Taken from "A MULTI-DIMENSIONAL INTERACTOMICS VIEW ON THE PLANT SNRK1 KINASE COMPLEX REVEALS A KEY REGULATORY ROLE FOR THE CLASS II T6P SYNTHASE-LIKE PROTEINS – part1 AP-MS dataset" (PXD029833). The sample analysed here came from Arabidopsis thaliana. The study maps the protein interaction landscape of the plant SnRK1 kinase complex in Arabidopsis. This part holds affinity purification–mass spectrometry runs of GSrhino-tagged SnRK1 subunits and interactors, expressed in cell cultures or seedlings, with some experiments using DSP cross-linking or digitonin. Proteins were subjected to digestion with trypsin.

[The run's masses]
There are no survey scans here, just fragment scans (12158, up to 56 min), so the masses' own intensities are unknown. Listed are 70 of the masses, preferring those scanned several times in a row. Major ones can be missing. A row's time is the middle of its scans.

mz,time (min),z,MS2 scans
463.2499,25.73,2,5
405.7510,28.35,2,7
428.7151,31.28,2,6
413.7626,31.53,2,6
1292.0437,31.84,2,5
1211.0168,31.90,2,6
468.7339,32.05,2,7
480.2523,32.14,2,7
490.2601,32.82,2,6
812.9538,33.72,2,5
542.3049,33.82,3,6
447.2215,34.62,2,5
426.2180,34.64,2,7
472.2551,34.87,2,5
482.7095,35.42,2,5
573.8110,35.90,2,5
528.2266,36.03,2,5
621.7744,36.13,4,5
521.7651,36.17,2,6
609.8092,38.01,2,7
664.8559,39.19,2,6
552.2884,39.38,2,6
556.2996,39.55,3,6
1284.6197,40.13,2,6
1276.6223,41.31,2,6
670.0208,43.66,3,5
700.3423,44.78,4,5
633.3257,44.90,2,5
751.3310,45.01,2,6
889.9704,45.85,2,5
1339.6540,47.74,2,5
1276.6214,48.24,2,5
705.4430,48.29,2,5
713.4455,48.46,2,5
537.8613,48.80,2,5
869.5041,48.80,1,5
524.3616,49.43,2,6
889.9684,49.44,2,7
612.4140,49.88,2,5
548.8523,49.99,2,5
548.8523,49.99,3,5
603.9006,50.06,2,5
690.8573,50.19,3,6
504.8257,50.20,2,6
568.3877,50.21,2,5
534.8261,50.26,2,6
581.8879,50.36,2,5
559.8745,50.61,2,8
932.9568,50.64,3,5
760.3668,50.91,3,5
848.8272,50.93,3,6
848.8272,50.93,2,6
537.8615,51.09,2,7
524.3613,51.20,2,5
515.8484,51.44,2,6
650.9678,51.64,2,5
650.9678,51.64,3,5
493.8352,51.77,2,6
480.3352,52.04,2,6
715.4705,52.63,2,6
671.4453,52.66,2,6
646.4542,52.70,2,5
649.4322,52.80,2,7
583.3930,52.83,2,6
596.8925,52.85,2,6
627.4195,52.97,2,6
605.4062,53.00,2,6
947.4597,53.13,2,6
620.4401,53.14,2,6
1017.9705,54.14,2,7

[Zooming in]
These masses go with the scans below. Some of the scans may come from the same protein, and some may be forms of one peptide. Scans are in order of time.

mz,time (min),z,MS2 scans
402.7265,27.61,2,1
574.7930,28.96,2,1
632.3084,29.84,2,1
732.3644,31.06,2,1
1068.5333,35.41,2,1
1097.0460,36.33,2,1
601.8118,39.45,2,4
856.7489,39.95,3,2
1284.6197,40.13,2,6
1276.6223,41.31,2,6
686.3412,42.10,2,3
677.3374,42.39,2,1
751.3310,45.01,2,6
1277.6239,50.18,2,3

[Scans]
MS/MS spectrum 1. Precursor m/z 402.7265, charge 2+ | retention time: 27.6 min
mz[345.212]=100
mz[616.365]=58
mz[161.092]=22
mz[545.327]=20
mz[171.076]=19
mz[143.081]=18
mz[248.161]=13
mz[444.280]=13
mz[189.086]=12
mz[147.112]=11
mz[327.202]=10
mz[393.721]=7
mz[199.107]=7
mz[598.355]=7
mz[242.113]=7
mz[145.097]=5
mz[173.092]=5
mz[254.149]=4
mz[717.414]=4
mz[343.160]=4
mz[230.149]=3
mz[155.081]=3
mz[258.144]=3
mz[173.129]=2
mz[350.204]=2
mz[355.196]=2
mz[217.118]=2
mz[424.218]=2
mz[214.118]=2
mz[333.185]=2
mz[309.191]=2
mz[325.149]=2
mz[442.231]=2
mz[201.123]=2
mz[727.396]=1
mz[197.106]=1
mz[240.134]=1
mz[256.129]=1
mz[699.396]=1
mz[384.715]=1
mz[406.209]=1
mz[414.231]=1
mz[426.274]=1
Annotated peaks: y(1) +K = 147.112 | y(2) +T = 248.161 | y(3) +P = 345.212 | y(4) +V = 444.280 | y(5) +T = 545.327 | y(6) +A = 616.365 | y(7) +T = 717.414 | b(2) +ST = 189.086 | y(2)-H2O = 230.149 | y(3)-H2O = 327.202 | y(4)-H2O = 426.274 | y(6)-H2O = 598.355 | y(7)-H2O = 699.396 | y(7)-H2O++ = 350.204 | b(2)-H2O = 171.076 | b(3)-H2O = 242.113 | b(4)-H2O = 343.160 | b(5)-H2O = 442.231 | a(2) = 161.092 | precursor-H2O++ = 393.721 | int. TA-CO = 145.097 | int. TA-H2O = 155.081 | int. TA = 173.092 | int. TV-CO = 173.129 | int. PT = 199.107 | int. TV = 201.123
Ranked matches:
  STATVPTK (confidence 0.99)

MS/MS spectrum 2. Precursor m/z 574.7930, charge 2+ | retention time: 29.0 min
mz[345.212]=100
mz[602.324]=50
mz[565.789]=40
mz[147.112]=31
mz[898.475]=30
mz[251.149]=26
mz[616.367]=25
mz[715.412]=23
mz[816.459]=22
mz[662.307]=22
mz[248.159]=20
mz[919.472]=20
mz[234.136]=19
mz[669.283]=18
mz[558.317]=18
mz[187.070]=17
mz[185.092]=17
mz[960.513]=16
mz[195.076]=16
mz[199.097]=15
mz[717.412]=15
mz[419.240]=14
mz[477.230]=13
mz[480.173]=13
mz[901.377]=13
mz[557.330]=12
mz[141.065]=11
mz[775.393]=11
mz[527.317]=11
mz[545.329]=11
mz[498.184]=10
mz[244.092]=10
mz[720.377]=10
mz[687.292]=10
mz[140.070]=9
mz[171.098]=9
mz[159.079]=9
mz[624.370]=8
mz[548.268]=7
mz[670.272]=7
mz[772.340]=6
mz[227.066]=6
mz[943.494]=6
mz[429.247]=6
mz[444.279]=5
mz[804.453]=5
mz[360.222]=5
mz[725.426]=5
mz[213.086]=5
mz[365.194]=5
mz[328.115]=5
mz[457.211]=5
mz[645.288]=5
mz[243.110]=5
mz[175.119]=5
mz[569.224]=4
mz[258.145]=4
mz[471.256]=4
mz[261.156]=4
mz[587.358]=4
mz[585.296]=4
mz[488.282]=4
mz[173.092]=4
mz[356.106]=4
Against scan 1, the neutral mass is about 344.13 Da heavier. Recurring here: scan 1's y(1), y(2), y(3), y(4), y(5), y(6) and y(7).
Annotated peaks: y(1) +K = 147.112 | y(2) +T = 248.159 | y(3) +P = 345.212 | y(4) +V = 444.279 | y(5) +T = 545.329 | y(6) +A = 616.367 | y(7) +T = 717.412 | y(8) +S = 804.453 | y(9) +D = 919.472 | y(5)-H2O = 527.317 | b(2)-NH3 = 213.086 | b(3)-NH3 = 328.115 | b(7)-H2O = 687.292 | precursor-H2O++ = 565.789
Ranked matches:
  QTDSTATVPTK (confidence 0.99)

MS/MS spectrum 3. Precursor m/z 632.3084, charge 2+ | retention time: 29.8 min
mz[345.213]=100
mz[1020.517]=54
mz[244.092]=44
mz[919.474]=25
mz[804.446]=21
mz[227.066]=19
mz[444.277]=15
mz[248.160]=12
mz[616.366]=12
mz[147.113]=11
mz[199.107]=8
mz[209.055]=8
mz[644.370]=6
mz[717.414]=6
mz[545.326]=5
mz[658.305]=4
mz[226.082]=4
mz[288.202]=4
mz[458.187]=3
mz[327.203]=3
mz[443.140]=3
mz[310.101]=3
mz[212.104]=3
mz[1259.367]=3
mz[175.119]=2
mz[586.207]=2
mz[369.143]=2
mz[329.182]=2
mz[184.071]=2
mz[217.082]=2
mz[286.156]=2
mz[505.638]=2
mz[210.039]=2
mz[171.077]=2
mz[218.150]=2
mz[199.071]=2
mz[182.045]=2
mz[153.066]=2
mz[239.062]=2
Compared with scan 2, this peptide measures about 115.03 Da heavier. Recurring here: that scan's y(2), y(3), y(4), y(5), y(6), y(7), y(8) and y(9).
Annotated peaks: y(1) +K = 147.113 | y(2) +T = 248.160 | y(3) +P = 345.213 | y(4) +V = 444.277 | y(5) +T = 545.326 | y(6) +A = 616.366 | y(7) +T = 717.414 | y(8) +S = 804.446 | y(9) +D = 919.474 | y(10) +T = 1020.517 | b(2) +DQ = 244.092 | y(3)-H2O = 327.203 | b(2)-H2O = 226.082 | b(2)-NH3 = 227.066 | b(4)-NH3 = 443.140 | int. TD-H2O = 199.071 | int. PT = 199.107 | int. TD = 217.082
Ranked matches:
  DQTDSTATVPTK (confidence 0.99)

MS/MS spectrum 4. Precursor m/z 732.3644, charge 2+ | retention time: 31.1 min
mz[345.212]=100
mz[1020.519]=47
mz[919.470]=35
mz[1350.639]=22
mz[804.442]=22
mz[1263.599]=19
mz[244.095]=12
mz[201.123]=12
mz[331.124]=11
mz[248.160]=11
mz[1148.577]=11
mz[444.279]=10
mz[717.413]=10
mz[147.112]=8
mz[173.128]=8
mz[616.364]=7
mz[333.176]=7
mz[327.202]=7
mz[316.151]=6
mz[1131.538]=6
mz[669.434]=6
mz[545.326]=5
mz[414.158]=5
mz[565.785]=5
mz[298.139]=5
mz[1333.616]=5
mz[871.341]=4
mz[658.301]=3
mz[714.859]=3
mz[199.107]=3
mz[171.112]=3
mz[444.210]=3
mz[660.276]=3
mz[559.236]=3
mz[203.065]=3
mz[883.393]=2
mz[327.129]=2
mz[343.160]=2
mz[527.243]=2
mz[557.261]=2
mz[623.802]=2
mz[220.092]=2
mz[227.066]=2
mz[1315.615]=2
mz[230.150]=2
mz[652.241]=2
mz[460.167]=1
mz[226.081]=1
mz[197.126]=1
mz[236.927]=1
Compared with scan 3, the neutral mass is about 200.11 Da heavier. Shared peaks include scan 3's y(3), y(4), y(5), y(6), y(7), y(8), y(9) and y(10). Moved by the same mass: that scan's b(2) to 444.210 (b(4) here).
Annotated peaks: y(1) +K = 147.112 | y(2) +T = 248.160 | y(3) +P = 345.212 | y(4) +V = 444.279 | y(5) +T = 545.326 | y(6) +A = 616.364 | y(7) +T = 717.413 | y(8) +S = 804.442 | y(9) +D = 919.470 | y(10) +T = 1020.519 | y(11) +Q = 1148.577 | y(12) +D = 1263.599 | y(13) +S = 1350.639 | b(2) +IS = 201.123 | b(3) +D = 316.151 | b(4) +Q = 444.210 | b(6) +TD = 660.276 | y(2)-H2O = 230.150 | y(3)-H2O = 327.202 | y(11)-NH3 = 1131.538 | y(11)-H2O++ = 565.785 | y(13)-NH3 = 1333.616 | b(3)-H2O = 298.139 | b(5)-H2O = 527.243 | a(2) = 173.128 | int. PT-CO = 171.112 | int. VP = 197.126 | int. PT = 199.107 | int. SD = 203.065 | int. SDQ = 331.124 | int. DQTD = 460.167
Ranked matches:
  ISDQTDSTATVPTK (confidence 0.99)

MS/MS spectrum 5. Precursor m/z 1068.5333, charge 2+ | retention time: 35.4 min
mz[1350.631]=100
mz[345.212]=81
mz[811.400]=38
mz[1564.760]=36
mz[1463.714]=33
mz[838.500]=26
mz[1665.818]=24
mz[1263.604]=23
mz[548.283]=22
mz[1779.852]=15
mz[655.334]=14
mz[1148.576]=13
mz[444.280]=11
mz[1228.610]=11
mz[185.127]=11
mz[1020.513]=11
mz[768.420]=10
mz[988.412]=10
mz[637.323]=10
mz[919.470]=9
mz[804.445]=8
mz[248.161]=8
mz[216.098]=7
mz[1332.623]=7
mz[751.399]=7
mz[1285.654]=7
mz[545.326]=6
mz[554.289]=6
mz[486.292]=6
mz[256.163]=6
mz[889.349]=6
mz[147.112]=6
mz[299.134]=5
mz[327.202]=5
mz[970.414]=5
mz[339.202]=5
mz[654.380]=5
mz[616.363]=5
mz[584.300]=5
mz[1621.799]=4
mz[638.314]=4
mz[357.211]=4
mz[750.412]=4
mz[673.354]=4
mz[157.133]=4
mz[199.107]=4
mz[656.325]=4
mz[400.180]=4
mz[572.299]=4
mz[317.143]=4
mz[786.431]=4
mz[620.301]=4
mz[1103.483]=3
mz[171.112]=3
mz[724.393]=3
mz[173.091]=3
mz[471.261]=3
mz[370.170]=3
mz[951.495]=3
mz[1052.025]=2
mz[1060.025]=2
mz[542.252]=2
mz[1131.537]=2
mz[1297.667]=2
Compared with scan 4, this peptide measures about 672.34 Da heavier. The peaks in common include scan 4's y(5), y(6), y(8), y(9), y(10), y(11), y(12) and y(13). Moved by the same mass: scan 4's b(6) to 1332.623 (b(13) here).
Annotated peaks: y(1) +K = 147.112 | y(2) +T = 248.161 | y(3) +P = 345.212 | y(4) +V = 444.280 | y(5) +T = 545.326 | y(6) +A = 616.363 | y(8) +ST = 804.445 | y(9) +D = 919.470 | y(10) +T = 1020.513 | y(11) +Q = 1148.576 | y(12) +D = 1263.604 | y(13) +S = 1350.631 | y(14) +I = 1463.714 | y(15) +T = 1564.760 | y(16) +T = 1665.818 | y(17) +N = 1779.852 | b(2) +LA = 185.127 | b(3) +A = 256.163 | b(4) +T = 357.211 | b(6) +NT = 572.299 | b(7) +T = 673.354 | b(8) +I = 786.431 | b(13) = 1332.623 | y(3)-H2O = 327.202 | y(11)-NH3 = 1131.537 | b(4)-H2O = 339.202 | b(6)-H2O = 554.289 | b(7)-H2O = 655.334 | b(7)-NH3 = 656.325 | b(8)-H2O = 768.420 | a(2) = 157.133 | precursor-NH3++ = 1060.025 | int. PT-CO = 171.112 | int. AT = 173.091 | int. PT = 199.107 | int. TN = 216.098 | int. TNT-H2O = 299.134 | int. TNT = 317.143
Ranked matches:
  LAATNTTISDQTDSTATVPTK (confidence 0.99)

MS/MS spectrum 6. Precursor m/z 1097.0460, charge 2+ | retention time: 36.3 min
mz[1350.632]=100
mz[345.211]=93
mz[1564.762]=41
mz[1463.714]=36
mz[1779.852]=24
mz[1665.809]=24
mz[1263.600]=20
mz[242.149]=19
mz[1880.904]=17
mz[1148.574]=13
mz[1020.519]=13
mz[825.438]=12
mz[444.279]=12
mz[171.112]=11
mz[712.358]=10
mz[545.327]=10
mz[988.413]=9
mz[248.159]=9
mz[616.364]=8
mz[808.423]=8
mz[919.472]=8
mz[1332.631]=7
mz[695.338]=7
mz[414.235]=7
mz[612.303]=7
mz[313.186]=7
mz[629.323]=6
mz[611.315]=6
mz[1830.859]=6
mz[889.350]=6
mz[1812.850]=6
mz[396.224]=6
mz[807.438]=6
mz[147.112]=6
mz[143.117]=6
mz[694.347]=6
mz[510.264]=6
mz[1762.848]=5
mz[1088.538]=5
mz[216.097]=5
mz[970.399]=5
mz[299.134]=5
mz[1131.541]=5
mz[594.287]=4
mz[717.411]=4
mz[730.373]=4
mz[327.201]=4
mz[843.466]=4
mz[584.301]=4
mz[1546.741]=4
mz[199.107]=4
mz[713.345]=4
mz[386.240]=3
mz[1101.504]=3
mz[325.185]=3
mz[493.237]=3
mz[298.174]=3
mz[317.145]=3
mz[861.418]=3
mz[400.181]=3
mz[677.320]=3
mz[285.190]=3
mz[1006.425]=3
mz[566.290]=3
Relative to scan 5, this peptide measures about 57.03 Da heavier. The peaks in common include that scan's y(10), y(11), y(12), y(13), y(14), y(15), y(16) and y(17). Shifted by that mass: that scan's b(2) to 242.149 (b(3) here), b(3) to 313.186 (b(4) here), b(4) to 414.235 (b(5) here), b(6) to 629.323 (b(7) here), b(7) to 730.373 (b(8) here).
Annotated peaks: y(1) +K = 147.112 | y(2) +T = 248.159 | y(3) +P = 345.211 | y(4) +V = 444.279 | y(5) +T = 545.327 | y(6) +A = 616.364 | y(7) +T = 717.411 | y(9) +DS = 919.472 | y(10) +T = 1020.519 | y(11) +Q = 1148.574 | y(12) +D = 1263.600 | y(13) +S = 1350.632 | y(14) +I = 1463.714 | y(15) +T = 1564.762 | y(16) +T = 1665.809 | y(17) +N = 1779.852 | y(18) +T = 1880.904 | b(2) +GL = 171.112 | b(3) +A = 242.149 | b(4) +A = 313.186 | b(5) +T = 414.235 | b(7) +NT = 629.323 | b(8) +T = 730.373 | y(3)-H2O = 327.201 | y(11)-NH3 = 1131.541 | y(13)-H2O = 1332.631 | y(15)-H2O = 1546.741 | b(5)-H2O = 396.224 | b(6)-H2O = 510.264 | b(7)-H2O = 611.315 | b(8)-H2O = 712.358 | b(8)-NH3 = 713.345 | b(9)-H2O = 825.438 | b(19)-H2O = 1830.859 | a(2) = 143.117 | a(4) = 285.190 | a(5) = 386.240 | precursor-NH3++ = 1088.538 | int. PT = 199.107 | int. TN = 216.097 | int. TVP = 298.174 | int. TNT-H2O = 299.134 | int. TNT = 317.145
Ranked matches:
  GLAATNTTISDQTDSTATVPTK (confidence 0.99)

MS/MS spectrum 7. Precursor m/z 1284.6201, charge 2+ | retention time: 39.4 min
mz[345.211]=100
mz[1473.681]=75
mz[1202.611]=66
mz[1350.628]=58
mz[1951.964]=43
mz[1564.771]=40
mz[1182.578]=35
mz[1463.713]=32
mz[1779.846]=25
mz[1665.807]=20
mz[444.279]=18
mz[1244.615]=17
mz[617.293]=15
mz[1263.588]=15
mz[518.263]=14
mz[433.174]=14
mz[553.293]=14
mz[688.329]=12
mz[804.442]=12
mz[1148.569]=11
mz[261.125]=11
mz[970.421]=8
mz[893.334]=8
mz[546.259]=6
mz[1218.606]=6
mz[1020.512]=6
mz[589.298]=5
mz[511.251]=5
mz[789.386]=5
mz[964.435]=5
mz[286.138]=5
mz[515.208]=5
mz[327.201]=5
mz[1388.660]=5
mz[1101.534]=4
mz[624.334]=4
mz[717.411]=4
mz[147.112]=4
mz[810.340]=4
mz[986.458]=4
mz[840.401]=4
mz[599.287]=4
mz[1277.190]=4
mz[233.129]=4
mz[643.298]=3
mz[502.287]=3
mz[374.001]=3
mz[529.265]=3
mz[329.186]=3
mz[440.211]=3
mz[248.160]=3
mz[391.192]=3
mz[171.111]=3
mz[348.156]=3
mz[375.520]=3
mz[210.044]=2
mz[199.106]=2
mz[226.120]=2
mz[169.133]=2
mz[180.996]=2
Against scan 6, the neutral mass is about 375.15 Da heavier. Recurring here: scan 6's y(10), y(11), y(12), y(13), y(14), y(15), y(16) and y(17). Shifted by that mass: that scan's b(2) to 546.259 (b(5) here), b(3) to 617.293 (b(6) here), b(4) to 688.329 (b(7) here), b(5) to 789.386 (b(8) here).
Annotated peaks: y(1) +K = 147.112 | y(2) +T = 248.160 | y(3) +P = 345.211 | y(4) +V = 444.279 | y(7) +TAT = 717.411 | y(8) +S = 804.442 | y(10) +TD = 1020.512 | y(11) +Q = 1148.569 | y(12) +D = 1263.588 | y(13) +S = 1350.628 | y(14) +I = 1463.713 | y(15) +T = 1564.771 | y(16) +T = 1665.807 | y(17) +N = 1779.846 | b(2) +M(ox)L = 261.125 | b(4) +DG = 433.174 | b(5) +L = 546.259 | b(6) +A = 617.293 | b(7) +A = 688.329 | b(8) +T = 789.386 | b(12) = 1218.606 | y(3)-H2O = 327.201 | b(6)-CH4SO = 553.293 | b(6)-H2O = 599.287 | b(7)-CH4SO = 624.334 | b(10)-H2O = 986.458 | a(2) = 233.129 | a(3) = 348.156 | a(5) = 518.263 | a(6) = 589.298 | int. GL = 171.111 | int. PT = 199.106 | int. LDG = 286.138
Ranked matches:
  M(ox)LDGLAATNTTISDQTDSTATVPTK (confidence 0.99)

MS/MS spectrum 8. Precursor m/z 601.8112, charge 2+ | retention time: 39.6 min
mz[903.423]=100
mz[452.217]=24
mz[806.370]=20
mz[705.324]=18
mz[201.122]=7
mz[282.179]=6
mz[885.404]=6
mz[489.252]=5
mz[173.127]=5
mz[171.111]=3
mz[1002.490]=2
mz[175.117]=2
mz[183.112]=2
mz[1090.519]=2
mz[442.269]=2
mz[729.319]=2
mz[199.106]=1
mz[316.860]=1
Annotated peaks: y(1) +R = 175.117 | y(3) +WQ = 489.252 | y(5) +SE = 705.324 | y(6) +T = 806.370 | y(7) +P = 903.423 | y(7)++ = 452.217 | y(8) +V = 1002.490 | b(2) +LS = 201.122 | y(7)-H2O = 885.404 | b(2)-H2O = 183.112 | b(3)-H2O = 282.179 | a(2) = 173.127 | int. PT-CO = 171.111 | int. PT = 199.106
Ranked matches:
  LSVPTSEWQR (confidence 0.99)

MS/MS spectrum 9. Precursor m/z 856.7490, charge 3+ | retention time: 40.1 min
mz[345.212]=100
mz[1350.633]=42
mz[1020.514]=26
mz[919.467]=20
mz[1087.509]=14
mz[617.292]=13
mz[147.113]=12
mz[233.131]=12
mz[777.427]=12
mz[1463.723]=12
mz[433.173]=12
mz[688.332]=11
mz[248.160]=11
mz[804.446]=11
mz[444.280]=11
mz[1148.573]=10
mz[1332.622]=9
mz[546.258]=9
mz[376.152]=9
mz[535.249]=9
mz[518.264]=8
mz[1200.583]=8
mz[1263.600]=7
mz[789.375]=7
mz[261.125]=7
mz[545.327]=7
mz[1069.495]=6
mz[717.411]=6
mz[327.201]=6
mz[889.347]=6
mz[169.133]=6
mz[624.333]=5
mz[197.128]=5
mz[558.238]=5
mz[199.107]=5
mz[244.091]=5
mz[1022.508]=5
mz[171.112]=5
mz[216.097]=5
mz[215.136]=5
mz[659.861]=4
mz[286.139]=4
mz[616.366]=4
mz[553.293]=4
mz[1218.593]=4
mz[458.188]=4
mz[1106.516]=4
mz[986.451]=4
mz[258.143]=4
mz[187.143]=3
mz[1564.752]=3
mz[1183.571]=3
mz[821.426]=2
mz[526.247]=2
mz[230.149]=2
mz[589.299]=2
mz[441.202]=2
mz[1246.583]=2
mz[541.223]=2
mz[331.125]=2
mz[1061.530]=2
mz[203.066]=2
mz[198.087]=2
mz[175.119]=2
The same neutral mass as scan 7, in a different charge state. The peaks in common include scan 7's y(7), y(8), y(10), y(11), y(12), y(13), y(14) and y(15).
Annotated peaks: y(1) +K = 147.113 | y(2) +T = 248.160 | y(3) +P = 345.212 | y(4) +V = 444.280 | y(5) +T = 545.327 | y(6) +A = 616.366 | y(7) +T = 717.411 | y(8) +S = 804.446 | y(9) +D = 919.467 | y(10) +T = 1020.514 | y(11) +Q = 1148.573 | y(12) +D = 1263.600 | y(13) +S = 1350.633 | y(14) +I = 1463.723 | y(15) +T = 1564.752 | b(2) +M(ox)L = 261.125 | b(3) +D = 376.152 | b(4) +G = 433.173 | b(5) +L = 546.258 | b(6) +A = 617.292 | b(7) +A = 688.332 | b(8) +T = 789.375 | b(12) = 1218.593 | y(2)-H2O = 230.149 | y(3)-H2O = 327.201 | y(12)-NH3 = 1246.583 | y(13)-H2O = 1332.622 | b(2)-CH4SO = 197.128 | b(6)-CH4SO = 553.293 | b(7)-CH4SO = 624.333 | b(10)-H2O = 986.451 | b(11)-H2O = 1087.509 | b(12)-H2O = 1200.583 | a(2) = 233.131 | a(5) = 518.264 | a(6) = 589.299 | int. GL = 171.112 | int. TI-CO = 187.143 | int. TN-H2O = 198.087 | int. PT = 199.107 | int. SD = 203.066 | int. TI = 215.136 | int. TN = 216.097 | int. DQ = 244.091 | int. LDG = 286.139 | int. SDQ = 331.125
Ranked matches:
  M(ox)LDGLAATNTTISDQTDSTATVPTK (confidence 0.99)

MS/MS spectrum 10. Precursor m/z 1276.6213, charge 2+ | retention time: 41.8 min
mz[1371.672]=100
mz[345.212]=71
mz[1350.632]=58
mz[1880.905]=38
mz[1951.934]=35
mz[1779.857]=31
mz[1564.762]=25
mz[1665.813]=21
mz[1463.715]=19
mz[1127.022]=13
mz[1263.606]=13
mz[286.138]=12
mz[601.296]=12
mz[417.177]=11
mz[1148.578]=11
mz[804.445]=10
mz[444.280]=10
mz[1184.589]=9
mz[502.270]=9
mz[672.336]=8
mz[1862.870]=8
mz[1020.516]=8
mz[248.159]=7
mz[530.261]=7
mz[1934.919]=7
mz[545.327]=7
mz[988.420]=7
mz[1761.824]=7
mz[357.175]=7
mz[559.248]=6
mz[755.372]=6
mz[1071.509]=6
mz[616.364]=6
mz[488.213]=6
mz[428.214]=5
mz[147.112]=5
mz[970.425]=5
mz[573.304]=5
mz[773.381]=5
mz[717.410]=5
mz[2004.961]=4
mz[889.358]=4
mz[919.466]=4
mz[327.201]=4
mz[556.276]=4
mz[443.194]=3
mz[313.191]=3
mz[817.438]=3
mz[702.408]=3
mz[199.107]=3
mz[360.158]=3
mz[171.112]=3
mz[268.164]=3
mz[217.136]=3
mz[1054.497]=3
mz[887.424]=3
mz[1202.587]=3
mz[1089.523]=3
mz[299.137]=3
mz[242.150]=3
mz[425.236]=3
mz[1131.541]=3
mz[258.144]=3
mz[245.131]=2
Relative to scan 9, this peptide measures about 16.00 Da lighter. Shared peaks include scan 9's y(8), y(9), y(10), y(11), y(12), y(13), y(14) and y(15). Shifted by that mass: scan 9's b(2) to 245.131, b(3) to 360.158, b(4) to 417.177, b(5) to 530.261, b(6) to 601.296.
Annotated peaks: y(1) +K = 147.112 | y(2) +T = 248.159 | y(3) +P = 345.212 | y(4) +V = 444.280 | y(5) +T = 545.327 | y(6) +A = 616.364 | y(7) +T = 717.410 | y(8) +S = 804.445 | y(9) +D = 919.466 | y(10) +T = 1020.516 | y(11) +Q = 1148.578 | y(12) +D = 1263.606 | y(13) +S = 1350.632 | y(14) +I = 1463.715 | y(15) +T = 1564.762 | y(16) +T = 1665.813 | y(17) +N = 1779.857 | y(18) +T = 1880.905 | y(19) +A = 1951.934 | b(2) +ML = 245.131 | b(3) +D = 360.158 | b(4) +G = 417.177 | b(5) +L = 530.261 | b(6) +A = 601.296 | b(7) +A = 672.336 | b(8) +T = 773.381 | b(9) +N = 887.424 | b(11) +TT = 1089.523 | y(3)-H2O = 327.201 | y(11)-NH3 = 1131.541 | y(19)-NH3 = 1934.919 | y(20)-H2O = 2004.961 | b(8)-H2O = 755.372 | b(11)-H2O = 1071.509 | b(12)-H2O = 1184.589 | a(2) = 217.136 | a(5) = 502.270 | a(6) = 573.304 | int. GL = 171.112 | int. PT = 199.107 | int. GLA = 242.150 | int. LDG = 286.138 | int. DGLA = 357.175
Ranked matches:
  MLDGLAATNTTISDQTDSTATVPTK (confidence 0.99)

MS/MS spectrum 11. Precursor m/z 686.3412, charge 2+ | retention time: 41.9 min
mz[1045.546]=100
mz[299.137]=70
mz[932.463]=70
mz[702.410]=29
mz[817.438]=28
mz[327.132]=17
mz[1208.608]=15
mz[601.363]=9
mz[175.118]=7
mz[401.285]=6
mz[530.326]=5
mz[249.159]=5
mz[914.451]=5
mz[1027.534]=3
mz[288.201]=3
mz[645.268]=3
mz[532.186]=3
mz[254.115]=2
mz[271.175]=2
Annotated peaks: y(1) +R = 175.118 | y(2) +I = 288.201 | y(3) +I = 401.285 | y(4) +E = 530.326 | y(5) +A = 601.363 | y(6) +T = 702.410 | y(7) +D = 817.438 | y(8) +D = 932.463 | y(9) +L = 1045.546 | y(10) +Y = 1208.608 | b(2) +YY = 327.132 | y(2)-NH3 = 271.175 | y(8)-H2O = 914.451 | y(9)-H2O = 1027.534 | a(2) = 299.137
Ranked matches:
  YYLDDTAEIIR (confidence 0.99)

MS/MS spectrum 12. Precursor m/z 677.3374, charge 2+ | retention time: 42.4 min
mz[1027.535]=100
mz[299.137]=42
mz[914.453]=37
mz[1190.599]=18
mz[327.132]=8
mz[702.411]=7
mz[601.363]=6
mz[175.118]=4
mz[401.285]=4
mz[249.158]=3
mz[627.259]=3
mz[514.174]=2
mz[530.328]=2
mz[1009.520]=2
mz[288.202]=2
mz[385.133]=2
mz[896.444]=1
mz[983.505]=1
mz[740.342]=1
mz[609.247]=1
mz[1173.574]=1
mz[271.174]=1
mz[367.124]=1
Annotated peaks: y(1) +R = 175.118 | y(2) +I = 288.202 | y(3) +I = 401.285 | y(4) +E = 530.328 | y(5) +A = 601.363 | y(6) +T = 702.411 | y(8) +D(-h2o)D = 914.453 | y(9) +L = 1027.535 | y(10) +Y = 1190.599 | b(2) +YY = 327.132 | y(2)-NH3 = 271.174 | y(8)-H2O = 896.444 | y(9)-H2O = 1009.520 | y(10)-NH3 = 1173.574 | a(2) = 299.137 | int. D(-h2o)DTA = 385.133
Ranked matches:
  YYLD(-h2o)DTAEIIR (confidence 0.45)
  YYLDD(-h2o)TAEIIR (confidence 0.45)
The peaks do not settle the modification site.

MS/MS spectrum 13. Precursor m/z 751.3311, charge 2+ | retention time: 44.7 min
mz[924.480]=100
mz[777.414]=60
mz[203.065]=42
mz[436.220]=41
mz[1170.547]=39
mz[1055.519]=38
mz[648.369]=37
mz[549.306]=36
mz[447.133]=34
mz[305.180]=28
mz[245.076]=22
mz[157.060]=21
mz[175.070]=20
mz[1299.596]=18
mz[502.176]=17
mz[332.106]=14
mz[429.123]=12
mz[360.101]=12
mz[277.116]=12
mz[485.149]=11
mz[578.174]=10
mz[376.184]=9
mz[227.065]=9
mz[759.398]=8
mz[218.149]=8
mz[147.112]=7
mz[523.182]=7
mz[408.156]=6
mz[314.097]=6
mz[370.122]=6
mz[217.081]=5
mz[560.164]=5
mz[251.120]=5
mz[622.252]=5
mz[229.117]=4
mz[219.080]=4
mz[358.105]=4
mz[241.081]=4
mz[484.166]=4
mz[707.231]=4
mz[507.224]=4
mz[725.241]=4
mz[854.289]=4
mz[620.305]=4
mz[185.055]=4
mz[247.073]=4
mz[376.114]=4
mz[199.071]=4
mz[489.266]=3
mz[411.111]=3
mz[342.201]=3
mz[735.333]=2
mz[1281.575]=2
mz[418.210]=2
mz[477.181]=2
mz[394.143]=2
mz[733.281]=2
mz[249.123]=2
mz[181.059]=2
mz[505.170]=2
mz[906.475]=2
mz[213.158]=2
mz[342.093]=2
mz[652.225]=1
Annotated peaks: y(1) +K = 147.112 | y(2) +A = 218.149 | y(3) +S = 305.180 | y(4) +M = 436.220 | y(5) +I = 549.306 | y(6) +V = 648.369 | y(7) +E = 777.414 | y(8) +F = 924.480 | y(9) +M = 1055.519 | y(10) +D = 1170.547 | y(11) +E = 1299.596 | b(2) +SD = 203.065 | b(3) +E = 332.106 | b(4) +D = 447.133 | b(5) +M = 578.174 | b(6) +F = 725.241 | b(7) +E = 854.289 | y(4)-H2O = 418.210 | y(7)-H2O = 759.398 | y(8)-H2O = 906.475 | y(11)-H2O = 1281.575 | b(2)-H2O = 185.055 | b(3)-H2O = 314.097 | b(4)-H2O = 429.123 | b(5)-H2O = 560.164 | b(6)-H2O = 707.231 | a(2) = 175.070 | int. VI = 213.158 | int. DE-CO = 217.081 | int. MS = 219.080 | int. DE-H2O = 227.065 | int. EV = 229.117 | int. DE = 245.076 | int. DM = 247.073 | int. FE-CO = 249.123 | int. FE = 277.116 | int. DED-H2O = 342.093 | int. EVI = 342.201 | int. EDM-H2O = 358.105 | int. DED = 360.101 | int. EDM = 376.114 | int. FEV = 376.184 | int. DMF = 394.143 | int. MFE = 408.156 | int. FEVI = 489.266 | int. MFEV = 507.224 | int. EDMF = 523.182
Ranked matches:
  SDEDMFEVIMSAK (confidence 0.99)

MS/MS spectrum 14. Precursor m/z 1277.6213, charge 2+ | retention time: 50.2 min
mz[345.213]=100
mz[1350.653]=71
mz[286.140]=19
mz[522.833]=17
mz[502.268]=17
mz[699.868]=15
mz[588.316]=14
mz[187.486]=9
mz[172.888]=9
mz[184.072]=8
Annotated peaks: y(3) +PTK = 345.213 | y(13) = 1350.653 | int. LDG = 286.140
Ranked matches:
  MLDGLAATDTTISDQTDSTATVPTK at M+1 (confidence 0.60)

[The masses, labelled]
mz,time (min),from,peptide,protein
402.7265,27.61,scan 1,STATVPTK,TPS5
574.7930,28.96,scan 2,QTDSTATVPTK,TPS5
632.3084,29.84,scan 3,DQTDSTATVPTK,TPS5
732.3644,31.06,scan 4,ISDQTDSTATVPTK,TPS5
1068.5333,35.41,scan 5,LAATNTTISDQTDSTATVPTK,TPS5
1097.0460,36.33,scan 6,GLAATNTTISDQTDSTATVPTK,TPS5
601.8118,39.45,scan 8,LSVPTSEWQR,-
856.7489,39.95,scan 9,M(ox)LDGLAATNTTISDQTDSTATVPTK,TPS5
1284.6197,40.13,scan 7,M(ox)LDGLAATNTTISDQTDSTATVPTK,TPS5
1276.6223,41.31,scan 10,MLDGLAATNTTISDQTDSTATVPTK,TPS5
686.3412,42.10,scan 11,YYLDDTAEIIR,TPS5
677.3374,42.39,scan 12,YYLD(-h2o)DTAEIIR (site uncertain),TPS5
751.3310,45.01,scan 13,SDEDMFEVIMSAK,TPS5
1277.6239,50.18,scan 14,MLDGLAATDTTISDQTDSTATVPTK at M+1 (uncertain),"TPS5 (or a close relative), if the peptide is right"

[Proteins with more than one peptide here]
- Scans 1, 2, 3, 4, 5, 6, 7, 9, 10, 11, 12 and 13: 9 peptides of Alpha,alpha-trehalose-phosphate synthase [UDP-forming] 5 (TPS5, O23617). These scans cover residues 787-799 and 824-859 of its 862 residues. Scan 14 may belong here too.